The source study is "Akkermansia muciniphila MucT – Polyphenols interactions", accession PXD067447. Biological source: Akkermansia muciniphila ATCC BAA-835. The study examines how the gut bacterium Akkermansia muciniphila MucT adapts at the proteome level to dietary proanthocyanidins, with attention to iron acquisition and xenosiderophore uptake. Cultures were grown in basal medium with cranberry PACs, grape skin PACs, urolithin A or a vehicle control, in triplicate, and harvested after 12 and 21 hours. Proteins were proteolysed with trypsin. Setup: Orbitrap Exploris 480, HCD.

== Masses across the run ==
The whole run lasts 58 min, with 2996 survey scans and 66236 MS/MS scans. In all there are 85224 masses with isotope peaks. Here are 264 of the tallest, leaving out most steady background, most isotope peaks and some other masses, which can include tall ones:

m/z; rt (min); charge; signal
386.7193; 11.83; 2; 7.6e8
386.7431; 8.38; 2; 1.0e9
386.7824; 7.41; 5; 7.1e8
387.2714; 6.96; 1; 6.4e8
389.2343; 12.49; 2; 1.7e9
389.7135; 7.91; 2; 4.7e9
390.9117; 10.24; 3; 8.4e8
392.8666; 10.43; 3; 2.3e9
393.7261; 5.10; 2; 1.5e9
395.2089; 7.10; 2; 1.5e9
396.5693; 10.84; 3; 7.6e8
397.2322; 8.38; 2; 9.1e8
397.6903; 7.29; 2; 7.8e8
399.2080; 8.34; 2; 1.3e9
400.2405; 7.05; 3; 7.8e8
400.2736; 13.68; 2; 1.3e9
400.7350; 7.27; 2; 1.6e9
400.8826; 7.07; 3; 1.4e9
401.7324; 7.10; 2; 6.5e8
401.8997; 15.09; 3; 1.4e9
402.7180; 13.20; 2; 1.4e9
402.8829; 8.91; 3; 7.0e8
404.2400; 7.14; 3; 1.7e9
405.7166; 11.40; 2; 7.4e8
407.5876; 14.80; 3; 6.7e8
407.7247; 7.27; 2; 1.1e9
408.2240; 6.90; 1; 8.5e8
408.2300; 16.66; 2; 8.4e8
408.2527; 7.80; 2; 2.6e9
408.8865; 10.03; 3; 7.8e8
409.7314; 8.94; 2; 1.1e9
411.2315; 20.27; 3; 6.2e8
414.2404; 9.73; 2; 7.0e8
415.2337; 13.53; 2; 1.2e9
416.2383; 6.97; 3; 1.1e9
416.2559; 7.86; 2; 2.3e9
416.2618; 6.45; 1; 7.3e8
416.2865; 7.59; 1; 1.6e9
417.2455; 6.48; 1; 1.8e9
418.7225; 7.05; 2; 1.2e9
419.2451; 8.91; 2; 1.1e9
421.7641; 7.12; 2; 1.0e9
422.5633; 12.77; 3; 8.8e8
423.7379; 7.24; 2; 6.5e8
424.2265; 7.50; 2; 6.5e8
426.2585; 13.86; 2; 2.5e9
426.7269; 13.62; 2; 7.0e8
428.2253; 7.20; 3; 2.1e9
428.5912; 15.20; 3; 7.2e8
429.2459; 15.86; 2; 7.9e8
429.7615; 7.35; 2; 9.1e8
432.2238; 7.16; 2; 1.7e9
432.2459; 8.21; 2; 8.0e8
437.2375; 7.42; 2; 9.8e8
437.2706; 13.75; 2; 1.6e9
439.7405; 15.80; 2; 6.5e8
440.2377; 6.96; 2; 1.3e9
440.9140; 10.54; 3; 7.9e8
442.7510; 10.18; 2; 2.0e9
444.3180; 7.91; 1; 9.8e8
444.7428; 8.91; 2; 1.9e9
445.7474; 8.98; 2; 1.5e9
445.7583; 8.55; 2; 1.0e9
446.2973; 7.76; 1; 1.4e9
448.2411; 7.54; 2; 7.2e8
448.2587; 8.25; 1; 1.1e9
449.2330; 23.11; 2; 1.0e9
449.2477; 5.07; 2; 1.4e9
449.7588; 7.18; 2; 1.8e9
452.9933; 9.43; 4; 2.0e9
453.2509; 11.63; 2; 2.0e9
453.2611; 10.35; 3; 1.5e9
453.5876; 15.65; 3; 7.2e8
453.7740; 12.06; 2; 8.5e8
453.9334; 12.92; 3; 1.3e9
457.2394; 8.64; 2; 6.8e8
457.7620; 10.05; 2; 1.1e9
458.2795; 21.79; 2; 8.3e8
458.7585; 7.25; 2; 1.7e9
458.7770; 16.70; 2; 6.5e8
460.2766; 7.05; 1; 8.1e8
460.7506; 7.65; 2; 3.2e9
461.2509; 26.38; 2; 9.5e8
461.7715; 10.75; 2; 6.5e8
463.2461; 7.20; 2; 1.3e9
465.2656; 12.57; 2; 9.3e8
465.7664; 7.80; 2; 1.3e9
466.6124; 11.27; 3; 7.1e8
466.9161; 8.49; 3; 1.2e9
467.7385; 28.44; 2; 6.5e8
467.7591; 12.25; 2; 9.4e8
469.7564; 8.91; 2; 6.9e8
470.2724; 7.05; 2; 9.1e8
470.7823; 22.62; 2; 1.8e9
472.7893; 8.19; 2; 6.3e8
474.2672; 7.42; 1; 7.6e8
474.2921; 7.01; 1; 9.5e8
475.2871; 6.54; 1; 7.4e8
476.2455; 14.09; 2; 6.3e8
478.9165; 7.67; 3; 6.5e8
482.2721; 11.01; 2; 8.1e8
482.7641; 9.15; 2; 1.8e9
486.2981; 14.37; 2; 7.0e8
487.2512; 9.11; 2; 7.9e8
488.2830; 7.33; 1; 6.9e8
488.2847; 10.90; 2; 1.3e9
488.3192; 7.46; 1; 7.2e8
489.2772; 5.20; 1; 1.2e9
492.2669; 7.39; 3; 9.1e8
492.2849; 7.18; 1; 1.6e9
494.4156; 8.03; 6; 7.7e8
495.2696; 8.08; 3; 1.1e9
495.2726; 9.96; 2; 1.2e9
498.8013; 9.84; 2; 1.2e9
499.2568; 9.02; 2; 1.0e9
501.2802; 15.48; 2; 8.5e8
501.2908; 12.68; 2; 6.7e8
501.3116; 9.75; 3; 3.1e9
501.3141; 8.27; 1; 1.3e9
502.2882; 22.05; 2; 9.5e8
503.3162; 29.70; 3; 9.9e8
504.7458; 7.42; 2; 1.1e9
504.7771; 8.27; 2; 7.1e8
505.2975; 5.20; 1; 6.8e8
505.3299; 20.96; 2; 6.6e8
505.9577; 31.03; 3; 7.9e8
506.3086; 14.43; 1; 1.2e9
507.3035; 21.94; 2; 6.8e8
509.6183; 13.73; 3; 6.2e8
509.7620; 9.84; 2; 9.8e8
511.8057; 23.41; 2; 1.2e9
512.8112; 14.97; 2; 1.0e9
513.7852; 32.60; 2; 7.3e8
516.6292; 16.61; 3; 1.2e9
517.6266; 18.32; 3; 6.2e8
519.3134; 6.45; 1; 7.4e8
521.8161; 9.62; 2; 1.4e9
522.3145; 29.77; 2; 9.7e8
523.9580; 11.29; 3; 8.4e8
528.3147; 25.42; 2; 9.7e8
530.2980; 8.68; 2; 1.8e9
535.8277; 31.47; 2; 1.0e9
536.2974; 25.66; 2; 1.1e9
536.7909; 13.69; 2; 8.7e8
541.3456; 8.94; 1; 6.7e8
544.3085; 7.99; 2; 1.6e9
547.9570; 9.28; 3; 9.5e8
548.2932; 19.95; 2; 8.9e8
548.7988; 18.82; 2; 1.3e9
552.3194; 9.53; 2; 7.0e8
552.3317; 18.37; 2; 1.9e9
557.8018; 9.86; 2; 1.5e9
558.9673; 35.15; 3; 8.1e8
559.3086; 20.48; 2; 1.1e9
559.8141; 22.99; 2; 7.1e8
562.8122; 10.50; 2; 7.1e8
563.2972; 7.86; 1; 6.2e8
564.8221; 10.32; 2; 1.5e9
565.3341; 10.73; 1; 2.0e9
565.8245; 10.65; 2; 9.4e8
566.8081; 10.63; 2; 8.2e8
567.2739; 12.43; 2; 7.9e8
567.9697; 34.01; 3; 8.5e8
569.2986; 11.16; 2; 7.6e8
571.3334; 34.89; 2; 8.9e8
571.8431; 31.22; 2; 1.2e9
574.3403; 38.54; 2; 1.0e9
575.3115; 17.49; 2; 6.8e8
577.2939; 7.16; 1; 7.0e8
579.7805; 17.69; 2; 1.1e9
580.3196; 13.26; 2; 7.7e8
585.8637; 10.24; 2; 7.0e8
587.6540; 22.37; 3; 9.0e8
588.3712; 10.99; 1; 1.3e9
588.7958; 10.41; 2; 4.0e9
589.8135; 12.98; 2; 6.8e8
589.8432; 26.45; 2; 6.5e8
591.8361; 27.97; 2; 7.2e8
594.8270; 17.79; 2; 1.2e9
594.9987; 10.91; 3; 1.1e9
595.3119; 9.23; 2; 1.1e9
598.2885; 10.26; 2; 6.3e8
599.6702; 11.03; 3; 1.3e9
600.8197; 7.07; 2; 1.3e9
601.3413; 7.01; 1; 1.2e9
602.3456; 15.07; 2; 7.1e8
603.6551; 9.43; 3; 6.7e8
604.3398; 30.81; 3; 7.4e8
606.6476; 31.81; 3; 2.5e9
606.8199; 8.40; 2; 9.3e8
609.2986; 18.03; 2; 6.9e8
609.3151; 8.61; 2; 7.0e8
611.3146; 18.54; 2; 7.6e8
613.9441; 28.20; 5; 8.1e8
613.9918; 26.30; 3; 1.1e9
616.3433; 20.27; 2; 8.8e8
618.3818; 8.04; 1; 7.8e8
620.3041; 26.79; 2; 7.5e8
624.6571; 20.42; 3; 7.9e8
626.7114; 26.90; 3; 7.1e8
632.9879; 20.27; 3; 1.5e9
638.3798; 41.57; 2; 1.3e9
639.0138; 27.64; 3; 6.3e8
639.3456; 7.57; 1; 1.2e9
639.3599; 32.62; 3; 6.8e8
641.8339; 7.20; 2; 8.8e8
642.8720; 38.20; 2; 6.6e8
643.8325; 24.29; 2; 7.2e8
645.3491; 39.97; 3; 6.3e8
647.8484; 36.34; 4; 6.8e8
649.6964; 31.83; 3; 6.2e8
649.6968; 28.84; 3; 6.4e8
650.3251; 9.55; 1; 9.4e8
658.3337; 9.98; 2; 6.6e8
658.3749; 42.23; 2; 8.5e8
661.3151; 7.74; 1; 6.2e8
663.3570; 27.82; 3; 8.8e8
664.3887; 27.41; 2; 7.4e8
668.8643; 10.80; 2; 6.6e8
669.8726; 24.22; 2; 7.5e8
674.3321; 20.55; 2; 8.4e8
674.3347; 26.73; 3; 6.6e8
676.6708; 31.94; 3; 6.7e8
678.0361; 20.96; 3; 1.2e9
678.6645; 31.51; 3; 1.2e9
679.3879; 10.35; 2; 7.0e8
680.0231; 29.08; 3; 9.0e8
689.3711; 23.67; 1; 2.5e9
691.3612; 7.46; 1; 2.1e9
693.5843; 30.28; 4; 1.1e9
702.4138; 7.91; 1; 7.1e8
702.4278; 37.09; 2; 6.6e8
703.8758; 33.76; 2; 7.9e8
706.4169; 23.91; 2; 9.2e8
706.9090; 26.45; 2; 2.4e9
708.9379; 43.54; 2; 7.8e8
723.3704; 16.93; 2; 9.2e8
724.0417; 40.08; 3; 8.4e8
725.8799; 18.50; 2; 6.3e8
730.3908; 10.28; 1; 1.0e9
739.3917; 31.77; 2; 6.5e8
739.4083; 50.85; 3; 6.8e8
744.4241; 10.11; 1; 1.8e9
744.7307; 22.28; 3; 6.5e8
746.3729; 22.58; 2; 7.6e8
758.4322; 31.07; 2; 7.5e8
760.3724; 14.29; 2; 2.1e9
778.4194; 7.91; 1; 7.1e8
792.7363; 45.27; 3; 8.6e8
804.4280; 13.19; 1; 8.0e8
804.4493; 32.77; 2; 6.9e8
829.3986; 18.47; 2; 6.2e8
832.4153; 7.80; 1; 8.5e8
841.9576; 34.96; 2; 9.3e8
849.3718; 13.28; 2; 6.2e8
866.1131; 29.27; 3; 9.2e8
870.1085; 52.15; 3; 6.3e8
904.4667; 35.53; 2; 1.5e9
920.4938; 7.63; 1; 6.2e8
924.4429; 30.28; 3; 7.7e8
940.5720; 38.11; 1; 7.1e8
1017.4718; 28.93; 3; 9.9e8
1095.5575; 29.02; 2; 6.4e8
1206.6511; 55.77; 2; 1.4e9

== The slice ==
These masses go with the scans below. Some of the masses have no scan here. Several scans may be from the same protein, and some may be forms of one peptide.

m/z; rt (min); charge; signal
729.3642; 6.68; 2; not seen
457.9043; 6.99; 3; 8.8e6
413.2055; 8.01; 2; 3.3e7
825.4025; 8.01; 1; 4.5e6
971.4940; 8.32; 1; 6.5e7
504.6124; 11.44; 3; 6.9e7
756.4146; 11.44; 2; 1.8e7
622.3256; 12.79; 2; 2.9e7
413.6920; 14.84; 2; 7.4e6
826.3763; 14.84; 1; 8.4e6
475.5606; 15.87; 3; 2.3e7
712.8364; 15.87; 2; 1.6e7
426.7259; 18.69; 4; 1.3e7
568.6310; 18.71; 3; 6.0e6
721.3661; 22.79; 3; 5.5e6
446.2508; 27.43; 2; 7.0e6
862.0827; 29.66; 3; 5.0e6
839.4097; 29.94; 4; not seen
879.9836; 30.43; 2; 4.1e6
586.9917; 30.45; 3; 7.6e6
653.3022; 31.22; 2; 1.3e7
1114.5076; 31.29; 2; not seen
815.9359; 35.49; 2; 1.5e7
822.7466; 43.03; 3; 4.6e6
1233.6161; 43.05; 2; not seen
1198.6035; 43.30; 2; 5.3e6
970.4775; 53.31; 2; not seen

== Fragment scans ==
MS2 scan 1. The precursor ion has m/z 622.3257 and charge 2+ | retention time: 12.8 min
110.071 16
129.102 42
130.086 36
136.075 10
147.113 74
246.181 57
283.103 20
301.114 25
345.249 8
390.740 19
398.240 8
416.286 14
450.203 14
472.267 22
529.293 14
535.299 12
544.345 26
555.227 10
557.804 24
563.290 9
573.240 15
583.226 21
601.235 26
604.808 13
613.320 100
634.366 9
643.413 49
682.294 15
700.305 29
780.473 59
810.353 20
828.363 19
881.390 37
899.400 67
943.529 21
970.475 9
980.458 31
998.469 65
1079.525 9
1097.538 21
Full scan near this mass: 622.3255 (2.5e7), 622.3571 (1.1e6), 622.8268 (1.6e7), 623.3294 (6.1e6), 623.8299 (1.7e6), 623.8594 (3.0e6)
Assignments: 147.11 y1 +K, 246.18 y2 +V, 345.25 y3 +V, 416.29 y4 +A, 544.35 y5 +Q, 643.41 y6 +V, 780.47 y7 +H, 390.74 y7 2+, 943.53 y8 +Y, 472.27 y8 2+, 529.29 y9 2+ +N, 557.80 y10 2+ +G, 301.11 b3 +EGN, 601.24 b5 +YH, 700.31 b6 +V, 828.36 b7 +Q, 899.40 b8 +A, 450.20 b8 2+, 998.47 b9 +V, 1097.54 b10 +V, 129.10 y1-H2O, 130.09 y1-NH3, 283.10 b3-H2O, 583.23 b5-H2O, 682.29 b6-H2O, 810.35 b7-H2O, 881.39 b8-H2O, 980.46 b9-H2O, 1079.53 b10-H2O, 573.24 a5, 970.48 a9, 613.32 p-H2O 2+, 398.24 int. VQAV, 110.07 imm. H, 136.08 imm. Y
Proposed peptides:
  EGNYHVQAVVK | confident, 99%
From: Molecular chaperone (Amuc_1789, B2UMQ1)

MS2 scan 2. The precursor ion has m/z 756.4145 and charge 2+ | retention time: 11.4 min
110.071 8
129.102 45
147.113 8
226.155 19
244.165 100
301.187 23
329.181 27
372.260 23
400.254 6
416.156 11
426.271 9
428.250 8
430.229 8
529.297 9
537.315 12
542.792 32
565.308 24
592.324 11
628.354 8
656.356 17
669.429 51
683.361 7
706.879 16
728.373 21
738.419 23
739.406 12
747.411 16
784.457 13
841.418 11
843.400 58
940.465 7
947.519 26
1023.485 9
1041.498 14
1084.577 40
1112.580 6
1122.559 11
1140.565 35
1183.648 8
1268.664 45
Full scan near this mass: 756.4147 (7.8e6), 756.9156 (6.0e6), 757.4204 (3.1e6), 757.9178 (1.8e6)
Assignments: 147.11 y1 +K, 244.17 y2 +P, 372.26 y3 +K, 669.43 y6 +PTV, 784.46 y7 +D, 947.52 y8 +Y, 1084.58 y9 +H, 542.79 y9 2+, 1183.65 y10 +V, 592.32 y10 2+, 656.36 y12 2+ +GA, 706.88 y13 2+ +T, 329.18 b4, 428.25 b5 +V, 565.31 b6 +H, 728.37 b7 +Y, 843.40 b8 +D, 1041.50 b10 +PT, 1140.57 b11 +V, 1268.66 b12 +K, 683.36 b13 2+ +P, 129.10 y1-H2O, 226.16 y2-H2O, 1023.49 b10-H2O, 1122.56 b11-H2O, 301.19 a4, 400.25 a5, 537.32 a6, 1112.58 a11, 747.41 p-H2O 2+, 416.16 int. HYD, 426.27 int. PTVK, 110.07 imm. H
Proposed peptides:
  VTGAVHYDPTVKPK | confident, 99%
From: Molecular chaperone (Amuc_1789, B2UMQ1)

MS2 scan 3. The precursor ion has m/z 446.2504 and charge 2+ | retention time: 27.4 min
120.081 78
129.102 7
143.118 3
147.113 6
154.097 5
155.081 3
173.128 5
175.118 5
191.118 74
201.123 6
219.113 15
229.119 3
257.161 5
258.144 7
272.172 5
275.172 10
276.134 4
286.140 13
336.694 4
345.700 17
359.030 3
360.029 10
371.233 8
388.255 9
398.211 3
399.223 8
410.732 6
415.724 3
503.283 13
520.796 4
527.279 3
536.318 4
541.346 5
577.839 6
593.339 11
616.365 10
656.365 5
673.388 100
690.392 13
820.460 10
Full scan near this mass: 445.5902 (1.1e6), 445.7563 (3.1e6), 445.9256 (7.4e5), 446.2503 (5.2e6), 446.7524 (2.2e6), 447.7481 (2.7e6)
Assignments: 147.11 y1 +K, 275.17 y2 +Q, 388.26 y3 +L, 503.28 y4 +D, 616.37 y5 +L, 673.39 y6 +G, 820.46 y7 +F, 410.73 y7 2+, 219.11 b2 +AF, 276.13 b3 +G, 129.10 y1-H2O, 257.16 y2-H2O, 258.14 y2-NH3, 371.23 y3-NH3, 656.37 y6-NH3, 191.12 a2, 201.12 int. LD-CO, 229.12 int. LD, 286.14 int. GLD, 399.22 int. GLDL, 120.08 imm. F
Proposed peptides:
  AFGLDLQK | confident, 99%
From: DUF1287 domain-containing protein (Amuc_1861, B2UN64)

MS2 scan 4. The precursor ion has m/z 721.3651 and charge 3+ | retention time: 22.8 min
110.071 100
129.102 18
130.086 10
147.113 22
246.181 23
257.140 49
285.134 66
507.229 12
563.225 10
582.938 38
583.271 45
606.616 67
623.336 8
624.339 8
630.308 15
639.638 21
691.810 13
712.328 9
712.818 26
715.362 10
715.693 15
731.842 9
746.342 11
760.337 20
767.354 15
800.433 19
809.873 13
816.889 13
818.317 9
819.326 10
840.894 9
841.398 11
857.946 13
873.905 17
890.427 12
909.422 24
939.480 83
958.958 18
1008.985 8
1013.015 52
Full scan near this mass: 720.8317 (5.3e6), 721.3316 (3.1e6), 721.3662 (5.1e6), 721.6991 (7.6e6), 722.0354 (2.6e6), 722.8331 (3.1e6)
Against scan 1, the neutral mass is about 918.44 Da heavier. Shared peaks include scan 1's y1 and y2. Moved by the same mass, divided by the ion's charge: that scan's b8 2+ to 909.42 (b15 2+ here).
Assignments: 147.11 y1 +K, 246.18 y2 +V, 800.43 y14 2+, 857.95 y15 2+ +D, 939.48 y16 2+ +Y, 1013.02 y17 2+ +F, 285.13 b2 +HF, 563.23 b4 +YD, 691.81 b11 2+, 760.34 b12 2+ +H, 809.87 b13 2+ +V, 873.91 b14 2+ +Q, 909.42 b15 2+ +A, 958.96 b16 2+ +V, 129.10 y1-H2O, 130.09 y1-NH3, 257.14 a2, 715.36 p-H2O 3+, 715.69 p-NH3 3+, 110.07 imm. H
Proposed peptides:
  HFYDLSREGNYHVQAVVK | confident, 99%
From: Molecular chaperone (Amuc_1789, B2UMQ1)

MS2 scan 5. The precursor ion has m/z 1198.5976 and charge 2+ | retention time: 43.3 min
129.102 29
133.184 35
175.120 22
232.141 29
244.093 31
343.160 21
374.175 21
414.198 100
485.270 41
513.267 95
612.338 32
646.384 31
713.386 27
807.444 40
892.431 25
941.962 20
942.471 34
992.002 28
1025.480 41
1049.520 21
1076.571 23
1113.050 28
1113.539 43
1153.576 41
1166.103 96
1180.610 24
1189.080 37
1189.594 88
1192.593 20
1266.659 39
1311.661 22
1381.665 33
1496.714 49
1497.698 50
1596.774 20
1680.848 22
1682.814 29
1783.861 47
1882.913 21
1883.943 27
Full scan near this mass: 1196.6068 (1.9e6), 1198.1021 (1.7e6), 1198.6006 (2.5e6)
Assignments: 175.12 y1 +R, 232.14 y2 +G, 807.44 y7, 1025.48 y9 +CD, 1153.58 y10 +K, 1266.66 y11 +L, 1381.67 y12 +D, 1496.71 y13 +D, 1682.81 y15 +SV, 1783.86 y16 +T, 892.43 y16 2+, 1882.91 y17 +V, 941.96 y17 2+, 1113.05 y20 2+ +QDV, 414.20 b4, 513.27 b5 +V, 612.34 b6 +V, 713.39 b7 +T, 485.27 a5, 1189.08 p-H2O 2+, 1189.59 p-NH3 2+, 244.09 int. QD, 343.16 int. VQD, 942.47 y17 2+ isotope
Proposed peptides:
  AVQDVVTSVDDLKCDFSLVEGR as its M+1 isotope | confident, 99%
From: Uncharacterized protein (Amuc_1969, B2UNR6)

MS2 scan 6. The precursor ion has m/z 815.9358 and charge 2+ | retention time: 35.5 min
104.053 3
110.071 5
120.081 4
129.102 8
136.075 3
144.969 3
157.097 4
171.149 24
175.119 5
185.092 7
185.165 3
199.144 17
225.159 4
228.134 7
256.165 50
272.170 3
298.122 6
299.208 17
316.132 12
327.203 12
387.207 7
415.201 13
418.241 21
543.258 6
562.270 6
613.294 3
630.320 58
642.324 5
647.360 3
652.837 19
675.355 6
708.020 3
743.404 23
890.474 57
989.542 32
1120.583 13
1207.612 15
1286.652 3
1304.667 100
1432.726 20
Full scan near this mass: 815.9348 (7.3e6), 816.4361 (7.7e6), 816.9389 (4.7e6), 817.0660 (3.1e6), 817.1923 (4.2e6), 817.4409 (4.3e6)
Assignments: 175.12 y1 +R, 418.24 y4 +GSV, 630.32 y6 +PD, 743.40 y7 +L, 890.47 y8 +F, 989.54 y9 +V, 1120.58 y10 +M, 1207.61 y11 +S, 1304.67 y12 +P, 652.84 y12 2+, 1432.73 y14 +GA, 199.14 b2 +VV, 256.17 b3 +G, 327.20 b4 +A, 642.32 b7 +PSM, 613.29 y6-NH3, 1286.65 y12-H2O, 171.15 a2, 299.21 a4, 129.10 int. VG-CO, 157.10 int. VG, 185.09 int. PS, 228.13 int. VGA, 298.12 int. PSM-H2O, 316.13 int. PSM, 415.20 int. PSMV, 562.27 int. PSMVF, 675.36 int. PSMVFL, 104.05 imm. M, 120.08 imm. F
Proposed peptides:
  VVGAPSMVFLPDGSVR | confident, 99%
From: Molecular chaperone (Amuc_1789, B2UMQ1)

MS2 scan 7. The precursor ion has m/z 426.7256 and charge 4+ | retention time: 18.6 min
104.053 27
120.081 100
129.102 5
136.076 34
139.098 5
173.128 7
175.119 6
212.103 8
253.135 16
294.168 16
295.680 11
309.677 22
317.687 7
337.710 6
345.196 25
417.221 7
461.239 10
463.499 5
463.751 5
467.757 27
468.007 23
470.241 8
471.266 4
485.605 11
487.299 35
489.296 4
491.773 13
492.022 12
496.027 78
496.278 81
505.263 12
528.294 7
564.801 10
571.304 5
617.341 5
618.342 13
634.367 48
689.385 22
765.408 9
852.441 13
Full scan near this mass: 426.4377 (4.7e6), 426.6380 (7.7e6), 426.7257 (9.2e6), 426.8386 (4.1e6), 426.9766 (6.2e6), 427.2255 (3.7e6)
Assignments: 487.30 y4, 634.37 y5 +F, 317.69 y5 2+, 765.41 y6 +M, 294.17 b2 +RH, 505.26 b4 +PN, 253.14 b4 2+, 618.34 b5 +I, 309.68 b5 2+, 689.39 b6 +A, 345.20 b6 2+, 852.44 b7 +Y, 470.24 b8 2+ +S, 129.10 y1-H2O, 617.34 y5-NH3, 461.24 b8-H2O 2+, 212.10 int. PN, 104.05 imm. M, 120.08 imm. F, 136.08 imm. Y
Proposed peptides:
  RHPNIAYSMFSRPK | confident, 99%
From: Uncharacterized protein (Amuc_1969, B2UNR6)

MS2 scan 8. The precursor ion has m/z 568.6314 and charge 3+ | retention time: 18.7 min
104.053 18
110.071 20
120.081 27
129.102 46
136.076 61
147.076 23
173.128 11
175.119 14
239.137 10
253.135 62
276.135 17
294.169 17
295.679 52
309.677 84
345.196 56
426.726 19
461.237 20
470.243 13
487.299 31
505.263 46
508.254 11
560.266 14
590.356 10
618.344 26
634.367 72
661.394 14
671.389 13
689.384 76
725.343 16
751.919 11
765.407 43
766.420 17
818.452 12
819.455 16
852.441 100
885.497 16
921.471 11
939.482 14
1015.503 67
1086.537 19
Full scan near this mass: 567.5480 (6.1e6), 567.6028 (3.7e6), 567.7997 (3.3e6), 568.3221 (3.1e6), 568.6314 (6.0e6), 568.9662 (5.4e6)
Same neutral mass as scan 7, at another charge and at about the same time. The peaks in common include that scan's b5 2+, b6, b6 2+, b7, b8 2+, y4, y5 and y6.
Assignments: 487.30 y4, 634.37 y5 +F, 765.41 y6 +M, 1015.50 y8 +YS, 508.25 y8 2+, 1086.54 y9 +A, 294.17 b2 +RH, 505.26 b4 +PN, 253.14 b4 2+, 618.34 b5 +I, 309.68 b5 2+, 689.38 b6 +A, 345.20 b6 2+, 852.44 b7 +Y, 426.73 b7 2+, 939.48 b8 +S, 470.24 b8 2+, 129.10 y1-H2O, 921.47 b8-H2O, 461.24 b8-H2O 2+, 590.36 a5, 104.05 imm. M, 110.07 imm. H, 120.08 imm. F, 136.08 imm. Y
Proposed peptides:
  RHPNIAYSMFSRPK | confident, 99%
From: Uncharacterized protein (Amuc_1969, B2UNR6)

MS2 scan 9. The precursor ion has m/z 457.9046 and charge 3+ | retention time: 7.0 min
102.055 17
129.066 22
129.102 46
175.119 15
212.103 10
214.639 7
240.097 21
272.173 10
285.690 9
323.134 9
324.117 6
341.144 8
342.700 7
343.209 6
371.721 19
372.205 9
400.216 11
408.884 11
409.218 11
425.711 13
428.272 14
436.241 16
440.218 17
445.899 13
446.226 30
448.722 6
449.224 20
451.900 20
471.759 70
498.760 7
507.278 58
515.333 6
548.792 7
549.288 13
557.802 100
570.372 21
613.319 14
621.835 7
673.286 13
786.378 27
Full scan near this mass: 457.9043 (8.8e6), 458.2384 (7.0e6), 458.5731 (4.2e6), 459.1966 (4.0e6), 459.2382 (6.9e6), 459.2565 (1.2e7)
Assignments: 175.12 y1 +R, 272.17 y2 +P, 428.27 y3 +R, 214.64 y3 2+, 371.72 y6 2+ +KAD, 436.24 y7 2+ +E, 471.76 y8 2+ +A, 507.28 y9 2+ +A, 557.80 y10 2+ +T, 372.21 y10 3+, 621.84 y11 2+ +Q, 498.76 y9-NH3 2+, 548.79 y10-H2O 2+, 549.29 y10-NH3 2+, 613.32 y11-NH3 2+, 240.10 b2-H2O, 341.14 b3-H2O, 102.06 a1, 451.90 p-H2O 3+, 400.22 int. AAEK
Proposed peptides:
  EQTAAEKADRPR | confident, 99%
From: Uncharacterized protein (Amuc_1969, B2UNR6)

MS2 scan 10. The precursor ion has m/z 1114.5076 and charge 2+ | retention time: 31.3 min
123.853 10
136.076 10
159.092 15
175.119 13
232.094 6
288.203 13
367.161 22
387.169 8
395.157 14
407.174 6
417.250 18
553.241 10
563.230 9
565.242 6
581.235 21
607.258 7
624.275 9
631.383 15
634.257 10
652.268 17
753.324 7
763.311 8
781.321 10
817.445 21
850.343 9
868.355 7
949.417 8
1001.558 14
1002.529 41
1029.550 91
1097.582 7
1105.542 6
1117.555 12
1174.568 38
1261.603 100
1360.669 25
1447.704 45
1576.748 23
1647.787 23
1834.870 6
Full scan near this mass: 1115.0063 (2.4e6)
Assignments: 175.12 y1 +R, 288.20 y2 +I, 417.25 y3 +E, 631.38 y5 +TL, 817.45 y7 +GE, 1002.53 y9 +GQ, 1117.56 y10 +D, 1174.57 y11 +G, 1261.60 y12 +S, 1360.67 y13 +V, 1447.70 y14 +S, 1576.75 y15 +E, 1647.79 y16 +A, 232.09 b3 +SSG, 395.16 b4 +Y, 581.24 b5 +W, 652.27 b6 +A, 781.32 b7 +E, 868.36 b8 +S, 563.23 b5-H2O, 634.26 b6-H2O, 763.31 b7-H2O, 850.34 b8-H2O, 949.42 b9-H2O, 367.16 a4, 553.24 a5, 624.28 a6, 753.32 a7, 387.17 int. WAE, 407.17 int. GYW, 136.08 imm. Y, 159.09 imm. W
Proposed peptides:
  SSGYWAESVSGDGQGETLEIR | confident, 99%
From: Uncharacterized protein (Amuc_1969, B2UNR6)

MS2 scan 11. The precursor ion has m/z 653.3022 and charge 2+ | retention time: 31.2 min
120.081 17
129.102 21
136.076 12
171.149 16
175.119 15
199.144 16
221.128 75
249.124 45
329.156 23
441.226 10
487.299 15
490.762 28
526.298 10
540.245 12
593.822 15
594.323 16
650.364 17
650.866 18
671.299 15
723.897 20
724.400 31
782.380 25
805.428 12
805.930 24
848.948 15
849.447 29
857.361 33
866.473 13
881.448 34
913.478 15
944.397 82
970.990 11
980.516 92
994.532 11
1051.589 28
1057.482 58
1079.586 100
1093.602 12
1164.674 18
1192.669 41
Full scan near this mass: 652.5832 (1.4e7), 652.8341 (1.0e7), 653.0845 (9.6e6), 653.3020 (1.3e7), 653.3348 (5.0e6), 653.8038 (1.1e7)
Assignments: 175.12 y1 +R, 671.30 y5, 857.36 y7 +GE, 944.40 y8 +S, 1057.48 y9 +L, 249.12 b2 +TF, 221.13 a2, 120.08 imm. F, 136.08 imm. Y
Proposed peptides:
  TFLSGEAMYMR | confident, 99%
From: Molecular chaperone (Amuc_1789, B2UMQ1)

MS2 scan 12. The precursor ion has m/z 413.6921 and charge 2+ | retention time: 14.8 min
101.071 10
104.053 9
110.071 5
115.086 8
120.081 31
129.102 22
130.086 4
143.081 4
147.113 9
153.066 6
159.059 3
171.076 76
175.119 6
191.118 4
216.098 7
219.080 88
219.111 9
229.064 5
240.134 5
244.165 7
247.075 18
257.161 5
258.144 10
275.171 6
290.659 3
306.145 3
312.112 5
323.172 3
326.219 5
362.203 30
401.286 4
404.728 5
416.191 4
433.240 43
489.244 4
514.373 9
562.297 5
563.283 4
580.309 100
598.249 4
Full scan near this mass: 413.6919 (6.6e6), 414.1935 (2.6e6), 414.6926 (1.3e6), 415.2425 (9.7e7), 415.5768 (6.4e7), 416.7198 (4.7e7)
Assignments: 147.11 y1 +K, 275.17 y2 +Q, 362.20 y3 +S, 433.24 y4 +A, 580.31 y5 +F, 290.66 y5 2+, 247.08 b2 +DM, 129.10 y1-H2O, 130.09 y1-NH3, 257.16 y2-H2O, 258.14 y2-NH3, 562.30 y5-H2O, 563.28 y5-NH3, 229.06 b2-H2O, 219.08 a2, 191.12 int. FA-CO, 216.10 int. SQ, 219.11 int. FA, 306.15 int. FAS, 101.07 imm. Q, 104.05 imm. M, 120.08 imm. F
Proposed peptides:
  DMFASQK | confident, 99%
From: Molecular chaperone (Amuc_1789, B2UMQ1)

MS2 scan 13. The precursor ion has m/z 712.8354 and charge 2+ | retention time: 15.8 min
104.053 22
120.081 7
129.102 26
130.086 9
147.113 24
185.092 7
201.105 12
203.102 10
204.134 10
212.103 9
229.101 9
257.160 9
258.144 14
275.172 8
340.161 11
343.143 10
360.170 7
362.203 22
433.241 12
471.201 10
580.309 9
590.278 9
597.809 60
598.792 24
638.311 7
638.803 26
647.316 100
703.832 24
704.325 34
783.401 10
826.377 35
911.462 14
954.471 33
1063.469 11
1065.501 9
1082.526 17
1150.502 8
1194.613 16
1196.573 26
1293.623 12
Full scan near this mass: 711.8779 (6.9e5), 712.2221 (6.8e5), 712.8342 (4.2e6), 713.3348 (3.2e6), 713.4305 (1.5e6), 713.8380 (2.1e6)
Compared with scan 12, this peptide measures about 598.29 Da heavier. The peaks in common include that scan's y1, y2, y3, y4 and y5.
Assignments: 147.11 y1 +K, 275.17 y2 +Q, 362.20 y3 +S, 433.24 y4 +A, 580.31 y5 +F, 826.38 y7 +DM, 954.47 y8 +K, 1082.53 y9 +Q, 1196.57 y10 +N, 598.79 y10 2+, 1293.62 y11 +P, 647.32 y11 2+, 229.10 b2 +MP, 343.14 b3 +N, 471.20 b4 +Q, 1063.47 b9, 1150.50 b10 +S, 129.10 y1-H2O, 130.09 y1-NH3, 257.16 y2-H2O, 258.14 y2-NH3, 1065.50 y9-NH3, 590.28 y10-NH3 2+, 638.31 y11-H2O 2+, 638.80 y11-NH3 2+, 201.11 a2, 703.83 p-H2O 2+, 704.33 p-NH3 2+, 212.10 int. PN, 340.16 int. PNQ, 104.05 imm. M, 120.08 imm. F
Proposed peptides:
  MPNQKDMFASQK | confident, 99%
From: Molecular chaperone (Amuc_1789, B2UMQ1)

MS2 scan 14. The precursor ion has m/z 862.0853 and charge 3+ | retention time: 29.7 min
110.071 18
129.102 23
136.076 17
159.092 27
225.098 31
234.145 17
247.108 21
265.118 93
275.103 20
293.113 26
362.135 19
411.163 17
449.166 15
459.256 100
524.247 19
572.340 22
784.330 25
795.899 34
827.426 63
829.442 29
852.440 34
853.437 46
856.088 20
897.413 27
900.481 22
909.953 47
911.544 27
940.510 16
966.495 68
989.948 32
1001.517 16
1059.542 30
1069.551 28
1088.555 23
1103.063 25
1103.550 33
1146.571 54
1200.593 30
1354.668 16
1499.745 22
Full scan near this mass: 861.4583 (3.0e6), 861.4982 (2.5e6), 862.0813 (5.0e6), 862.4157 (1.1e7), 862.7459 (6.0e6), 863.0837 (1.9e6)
Assignments: 234.15 y2 +SK, 459.26 y4 +PQ, 572.34 y5 +L, 829.44 y8 +GAE, 900.48 y9 +A, 1001.52 y10 +T, 1088.56 y11 +S, 1354.67 y13 +EH, 795.90 y15 2+ +HV, 852.44 y16 2+ +I, 909.95 y17 2+ +D, 966.50 y18 2+ +L, 1059.54 y19 2+ +W, 1103.06 y20 2+ +S, 1146.57 y21 2+ +S, 293.11 b2 +EY, 129.10 y1-H2O, 275.10 b2-H2O, 362.14 b3-H2O, 449.17 b4-H2O, 265.12 a2, 856.09 p-H2O 3+, 225.10 int. HS, 110.07 imm. H, 136.08 imm. Y, 159.09 imm. W
Proposed peptides:
  EYSSWLDIHVEHSTAGAELPQSK | confident, 99%
From: Molecular chaperone (Amuc_1789, B2UMQ1)

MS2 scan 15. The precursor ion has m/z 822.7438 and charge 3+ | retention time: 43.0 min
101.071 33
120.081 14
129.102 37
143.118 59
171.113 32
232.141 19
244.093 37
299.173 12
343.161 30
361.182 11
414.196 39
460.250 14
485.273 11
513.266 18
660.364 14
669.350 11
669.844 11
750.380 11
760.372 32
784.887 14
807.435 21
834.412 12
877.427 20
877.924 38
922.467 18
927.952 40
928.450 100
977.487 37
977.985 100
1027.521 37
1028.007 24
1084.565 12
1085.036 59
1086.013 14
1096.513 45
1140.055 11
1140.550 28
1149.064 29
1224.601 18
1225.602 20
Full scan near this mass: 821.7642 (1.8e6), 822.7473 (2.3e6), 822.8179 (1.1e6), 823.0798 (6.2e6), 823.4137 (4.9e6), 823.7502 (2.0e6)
Assignments: 232.14 y2 +GR, 361.18 y3 +E, 460.25 y4 +V, 660.36 y6 +SL, 807.44 y7 +F, 922.47 y8 +D, 1096.51 y9 +C[+71.0371], 1224.60 y10 +K, 669.35 y11 2+ +L, 877.43 y15 2+, 927.95 y16 2+ +T, 977.49 y17 2+ +V, 171.11 b2 +AV, 299.17 b3 +Q, 414.20 b4 +D, 513.27 b5 +V, 1140.06 y20-NH3 2+, 1225.60 b12-NH3, 143.12 a2, 485.27 a5, 244.09 int. QD, 343.16 int. VQD, 101.07 imm. Q, 120.08 imm. F, 877.92 y15 2+ isotope, 1140.55 y20-NH3 2+ isotope
Proposed peptides:
  AVQDVVTSVDDLKC[+71.0371]DFSLVEGR | fairly confident, 90%
From: Uncharacterized protein (Amuc_1969, B2UNR6)

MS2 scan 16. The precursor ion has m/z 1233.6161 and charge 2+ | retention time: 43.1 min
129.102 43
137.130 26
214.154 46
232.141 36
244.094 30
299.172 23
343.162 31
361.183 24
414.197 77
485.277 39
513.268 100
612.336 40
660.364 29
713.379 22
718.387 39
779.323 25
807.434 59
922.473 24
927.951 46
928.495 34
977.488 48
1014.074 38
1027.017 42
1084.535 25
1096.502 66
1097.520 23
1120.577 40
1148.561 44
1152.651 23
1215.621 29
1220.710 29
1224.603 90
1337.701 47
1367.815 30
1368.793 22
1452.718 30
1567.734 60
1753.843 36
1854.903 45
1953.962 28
The same neutral mass as scan 15, in a different charge state and at about the same time. Recurring here: that scan's y3, y6, y7, y8, y9, y10, y16 2+ and y17 2+.
Assignments: 232.14 y2 +GR, 361.18 y3 +E, 660.36 y6 +SLV, 807.43 y7 +F, 922.47 y8 +D, 1096.50 y9 +C[+71.0371], 1224.60 y10 +K, 1337.70 y11 +L, 1452.72 y12 +D, 1567.73 y13 +D, 1753.84 y15 +SV, 1854.90 y16 +T, 927.95 y16 2+, 1953.96 y17 +V, 977.49 y17 2+, 1027.02 y18 2+ +V, 1084.54 y19 2+ +D, 1148.56 y20 2+ +Q, 299.17 b3 +AVQ, 414.20 b4 +D, 513.27 b5 +V, 612.34 b6 +V, 713.38 b7 +T, 244.09 int. QD, 343.16 int. VQD
Proposed peptides:
  AVQDVVTSVDDLKC[+71.0371]DFSLVEGR | fairly confident, 90%
From: Uncharacterized protein (Amuc_1969, B2UNR6)

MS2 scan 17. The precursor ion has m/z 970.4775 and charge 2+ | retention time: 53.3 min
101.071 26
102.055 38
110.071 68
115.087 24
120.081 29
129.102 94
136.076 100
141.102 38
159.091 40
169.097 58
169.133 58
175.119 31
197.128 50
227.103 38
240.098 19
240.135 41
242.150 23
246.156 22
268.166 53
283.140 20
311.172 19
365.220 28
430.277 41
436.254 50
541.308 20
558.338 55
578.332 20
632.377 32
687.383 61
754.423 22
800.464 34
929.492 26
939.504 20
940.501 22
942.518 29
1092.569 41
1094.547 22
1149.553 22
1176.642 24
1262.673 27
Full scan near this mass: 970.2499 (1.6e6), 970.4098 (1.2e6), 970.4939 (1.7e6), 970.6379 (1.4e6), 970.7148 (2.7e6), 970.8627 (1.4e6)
Assignments: 175.12 y1 +R, 1092.57 b10, 102.06 imm. E, 136.08 imm. Y
Proposed peptides:
  KSAEVYEATLDEVNCLR | tentative, 45%
From: Outer membrane protein OprM (oprM_1, A0A6N2R0I6), if the peptide is right

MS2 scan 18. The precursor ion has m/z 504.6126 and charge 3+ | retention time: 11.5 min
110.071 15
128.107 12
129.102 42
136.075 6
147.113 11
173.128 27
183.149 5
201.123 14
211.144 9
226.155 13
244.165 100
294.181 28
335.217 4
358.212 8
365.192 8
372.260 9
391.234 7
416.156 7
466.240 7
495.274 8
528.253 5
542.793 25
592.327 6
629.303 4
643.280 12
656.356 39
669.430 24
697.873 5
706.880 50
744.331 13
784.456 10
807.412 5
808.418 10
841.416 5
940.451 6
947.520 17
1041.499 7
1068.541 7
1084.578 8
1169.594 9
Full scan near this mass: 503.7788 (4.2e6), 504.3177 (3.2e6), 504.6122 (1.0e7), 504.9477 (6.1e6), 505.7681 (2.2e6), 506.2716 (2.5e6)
The same neutral mass as scan 2, in a different charge state and at about the same time. Recurring here: that scan's y6, y7, y8, y9, y9 2+, y10 2+, y12 2+ and y13 2+.
Assignments: 147.11 y1 +K, 244.17 y2 +P, 372.26 y3 +K, 669.43 y6 +PTV, 335.22 y6 2+, 784.46 y7 +D, 947.52 y8 +Y, 1084.58 y9 +H, 542.79 y9 2+, 592.33 y10 2+ +V, 656.36 y12 2+ +GA, 706.88 y13 2+ +T, 201.12 b2 +VT, 940.45 b9, 1041.50 b10 +T, 129.10 y1-H2O, 226.16 y2-H2O, 697.87 y13-H2O 2+, 173.13 a2, 365.19 int. GAVH, 416.16 int. HYD, 110.07 imm. H, 136.08 imm. Y
Proposed peptides:
  VTGAVHYDPTVKPK | confident, 99%
From: Molecular chaperone (Amuc_1789, B2UMQ1)

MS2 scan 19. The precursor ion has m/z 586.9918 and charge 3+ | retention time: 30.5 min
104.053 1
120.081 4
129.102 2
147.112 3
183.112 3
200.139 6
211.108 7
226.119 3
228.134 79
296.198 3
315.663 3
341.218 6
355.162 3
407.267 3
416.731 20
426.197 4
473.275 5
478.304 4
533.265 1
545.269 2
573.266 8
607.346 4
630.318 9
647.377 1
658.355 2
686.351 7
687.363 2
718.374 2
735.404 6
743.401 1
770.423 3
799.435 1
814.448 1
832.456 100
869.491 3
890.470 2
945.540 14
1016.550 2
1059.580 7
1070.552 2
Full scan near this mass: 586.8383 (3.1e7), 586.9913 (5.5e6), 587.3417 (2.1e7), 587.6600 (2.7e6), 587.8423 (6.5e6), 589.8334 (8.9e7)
Relative to scan 6, the neutral mass is about 128.10 Da heavier. Shared peaks include that scan's y6, y7 and y8. Shifted by that mass: that scan's b7 to 770.42 (b8 here).
Assignments: 533.27 y5, 630.32 y6 +P, 315.66 y6 2+, 743.40 y7 +L, 890.47 y8 +F, 770.42 b8, 869.49 b9 +V, 1016.55 b10 +F, 104.05 imm. M, 120.08 imm. F
Proposed peptides:
  KVVGAPSMVFLPDGSVR | fairly confident, 90%
From: Molecular chaperone (Amuc_1789, B2UMQ1)
Probable second peptide in the scan: INIPQEAFIK/2 at m/z 586.84, with 147.11 y1, 228.13 b2, 341.22 b3, 407.27 y3, 478.30 y4, 607.35 y5, 735.40 y6, 832.46 y7, 945.54 y8, 1059.58 y9

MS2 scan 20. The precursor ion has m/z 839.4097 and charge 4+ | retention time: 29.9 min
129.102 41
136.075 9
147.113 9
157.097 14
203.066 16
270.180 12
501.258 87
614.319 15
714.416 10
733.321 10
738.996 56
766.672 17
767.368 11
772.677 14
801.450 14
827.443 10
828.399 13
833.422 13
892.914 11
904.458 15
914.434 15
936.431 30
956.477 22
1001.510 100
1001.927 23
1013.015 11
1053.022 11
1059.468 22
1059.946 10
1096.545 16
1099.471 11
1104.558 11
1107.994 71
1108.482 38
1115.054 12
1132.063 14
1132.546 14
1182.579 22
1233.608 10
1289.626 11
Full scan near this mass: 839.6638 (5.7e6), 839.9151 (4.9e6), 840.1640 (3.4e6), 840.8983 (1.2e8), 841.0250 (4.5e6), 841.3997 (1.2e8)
Assignments: 147.11 y1 +K, 714.42 y6, 801.45 y7 +S, 904.46 y8 +C, 1001.51 y9 +P, 501.26 y9 2+, 1053.02 y19 2+, 1096.55 y20 2+ +S, 1132.06 y21 2+ +A, 1182.58 y22 2+ +T, 1289.63 y24 2+ +DV, 914.43 y25 3+ +Y, 157.10 b2 +GV, 270.18 b3 +L, 614.32 b6 +TDQ, 129.10 a2, 136.08 imm. Y
Proposed peptides:
  GVLTDQYDVTASSTLDRDPYGVPCSPDNLKK | fairly confident, 90%
From: Uncharacterized protein (Amuc_1969, B2UNR6)

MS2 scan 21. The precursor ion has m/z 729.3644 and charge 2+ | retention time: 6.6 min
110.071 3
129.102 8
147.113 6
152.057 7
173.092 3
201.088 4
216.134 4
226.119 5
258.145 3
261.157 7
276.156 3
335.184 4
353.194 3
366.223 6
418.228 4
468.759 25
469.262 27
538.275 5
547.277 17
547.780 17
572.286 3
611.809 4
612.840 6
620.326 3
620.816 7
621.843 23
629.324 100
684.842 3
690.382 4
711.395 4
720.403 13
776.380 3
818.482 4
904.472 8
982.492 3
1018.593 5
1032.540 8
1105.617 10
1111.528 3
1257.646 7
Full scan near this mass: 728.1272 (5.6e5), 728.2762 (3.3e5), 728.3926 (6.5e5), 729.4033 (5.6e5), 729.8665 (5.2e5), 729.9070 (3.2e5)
Assignments: 147.11 y1 +K, 276.16 y2 +E, 418.23 y4 +AA, 776.38 y7 +EQT, 904.47 y8 +K, 1032.54 y9 +Q, 1257.65 y11 +PQ, 629.32 y11 2+, 201.09 b2 +AE, 1111.53 b10, 129.10 y1-H2O, 258.15 y2-H2O, 572.29 y10-NH3 2+, 620.33 y11-H2O 2+, 620.82 y11-NH3 2+, 684.84 y12-H2O 2+, 173.09 a2, 226.12 int. PQ
Proposed peptides:
  AEPQQKEQTAAEK | confident, 99%
From: Uncharacterized protein (Amuc_1969, B2UNR6)

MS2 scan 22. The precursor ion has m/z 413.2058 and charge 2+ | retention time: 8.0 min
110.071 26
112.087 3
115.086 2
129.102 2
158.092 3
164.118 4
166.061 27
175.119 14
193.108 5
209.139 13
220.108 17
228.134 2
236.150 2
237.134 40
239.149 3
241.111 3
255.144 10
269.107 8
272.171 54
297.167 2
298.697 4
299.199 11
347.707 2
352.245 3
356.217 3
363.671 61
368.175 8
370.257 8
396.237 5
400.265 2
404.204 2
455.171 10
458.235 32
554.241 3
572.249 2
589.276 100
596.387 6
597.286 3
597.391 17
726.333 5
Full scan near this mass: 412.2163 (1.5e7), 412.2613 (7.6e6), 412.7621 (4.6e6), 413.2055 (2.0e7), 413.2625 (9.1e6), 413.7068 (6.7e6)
Assignments: 175.12 y1 +R, 272.17 y2 +P, 458.24 y4 +GE, 589.28 y5 +M, 726.33 y6 +H, 363.67 y6 2+, 237.13 b2 +VH, 368.18 b3 +M, 554.24 b5 +GE, 158.09 y1-NH3, 255.14 y2-NH3, 572.25 y5-NH3, 209.14 a2, 404.20 p-H2O 2+, 241.11 int. HM-CO, 269.11 int. HM, 455.17 int. HMGE, 110.07 imm. H, 112.09 imm. R-NH3
Proposed peptides:
  VHMGEPR | confident, 99%
From: Uncharacterized protein (Amuc_1969, B2UNR6)

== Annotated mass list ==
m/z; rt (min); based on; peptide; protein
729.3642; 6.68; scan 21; AEPQQKEQTAAEK; Uncharacterized protein (B2UNR6)
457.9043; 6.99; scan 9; EQTAAEKADRPR; Uncharacterized protein (B2UNR6)
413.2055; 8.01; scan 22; VHMGEPR; Uncharacterized protein (B2UNR6)
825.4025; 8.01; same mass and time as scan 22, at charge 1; VHMGEPR; Uncharacterized protein (B2UNR6)
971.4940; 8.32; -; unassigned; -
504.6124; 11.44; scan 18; VTGAVHYDPTVKPK; Molecular chaperone (B2UMQ1)
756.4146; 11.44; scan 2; VTGAVHYDPTVKPK; Molecular chaperone (B2UMQ1)
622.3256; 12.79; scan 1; EGNYHVQAVVK; Molecular chaperone (B2UMQ1)
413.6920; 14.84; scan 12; DMFASQK; Molecular chaperone (B2UMQ1)
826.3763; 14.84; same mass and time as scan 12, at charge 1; DMFASQK; Molecular chaperone (B2UMQ1)
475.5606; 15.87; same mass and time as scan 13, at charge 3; MPNQKDMFASQK; Molecular chaperone (B2UMQ1)
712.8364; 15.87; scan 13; MPNQKDMFASQK; Molecular chaperone (B2UMQ1)
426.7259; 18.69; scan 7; RHPNIAYSMFSRPK; Uncharacterized protein (B2UNR6)
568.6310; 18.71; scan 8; RHPNIAYSMFSRPK; Uncharacterized protein (B2UNR6)
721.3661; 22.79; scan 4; HFYDLSREGNYHVQAVVK; Molecular chaperone (B2UMQ1)
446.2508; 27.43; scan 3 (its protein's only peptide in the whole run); AFGLDLQK; DUF1287 domain-containing protein (B2UN64) (rests on one peptide)
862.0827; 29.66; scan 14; EYSSWLDIHVEHSTAGAELPQSK; Molecular chaperone (B2UMQ1)
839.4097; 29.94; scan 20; GVLTDQYDVTASSTLDRDPYGVPCSPDNLKK; Uncharacterized protein (B2UNR6)
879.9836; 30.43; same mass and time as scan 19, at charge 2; KVVGAPSMVFLPDGSVR; Molecular chaperone (B2UMQ1)
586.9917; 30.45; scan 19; KVVGAPSMVFLPDGSVR; Molecular chaperone (B2UMQ1)
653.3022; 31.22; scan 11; TFLSGEAMYMR; Molecular chaperone (B2UMQ1)
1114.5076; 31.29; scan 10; SSGYWAESVSGDGQGETLEIR; Uncharacterized protein (B2UNR6)
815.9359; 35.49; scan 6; VVGAPSMVFLPDGSVR; Molecular chaperone (B2UMQ1)
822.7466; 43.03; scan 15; AVQDVVTSVDDLKC[+71.0371]DFSLVEGR; Uncharacterized protein (B2UNR6)
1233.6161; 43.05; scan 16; AVQDVVTSVDDLKC[+71.0371]DFSLVEGR; Uncharacterized protein (B2UNR6)
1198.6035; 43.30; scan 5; AVQDVVTSVDDLKCDFSLVEGR as its M+1 isotope; Uncharacterized protein (B2UNR6)
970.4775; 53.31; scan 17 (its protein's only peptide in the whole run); KSAEVYEATLDEVNCLR (only a guess); Outer membrane protein OprM (A0A6N2R0I6), if the peptide is right (rests on one peptide)

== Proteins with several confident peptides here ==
- Scans 1, 2, 4, 6, 11, 12, 13, 14, 18 and 19: 9 peptides of Molecular chaperone (Amuc_1789, B2UMQ1). These scans cover residues 31-41, 58-80, 103-132 and 239-269 of its 280 residues.
- Scans 5, 7, 8, 9, 10, 15, 16, 20, 21 and 22: 7 peptides of Uncharacterized protein (Amuc_1969, B2UNR6). These scans cover residues 35-52, 145-166, 218-224, 314-365 and 395-408 of its 471 residues.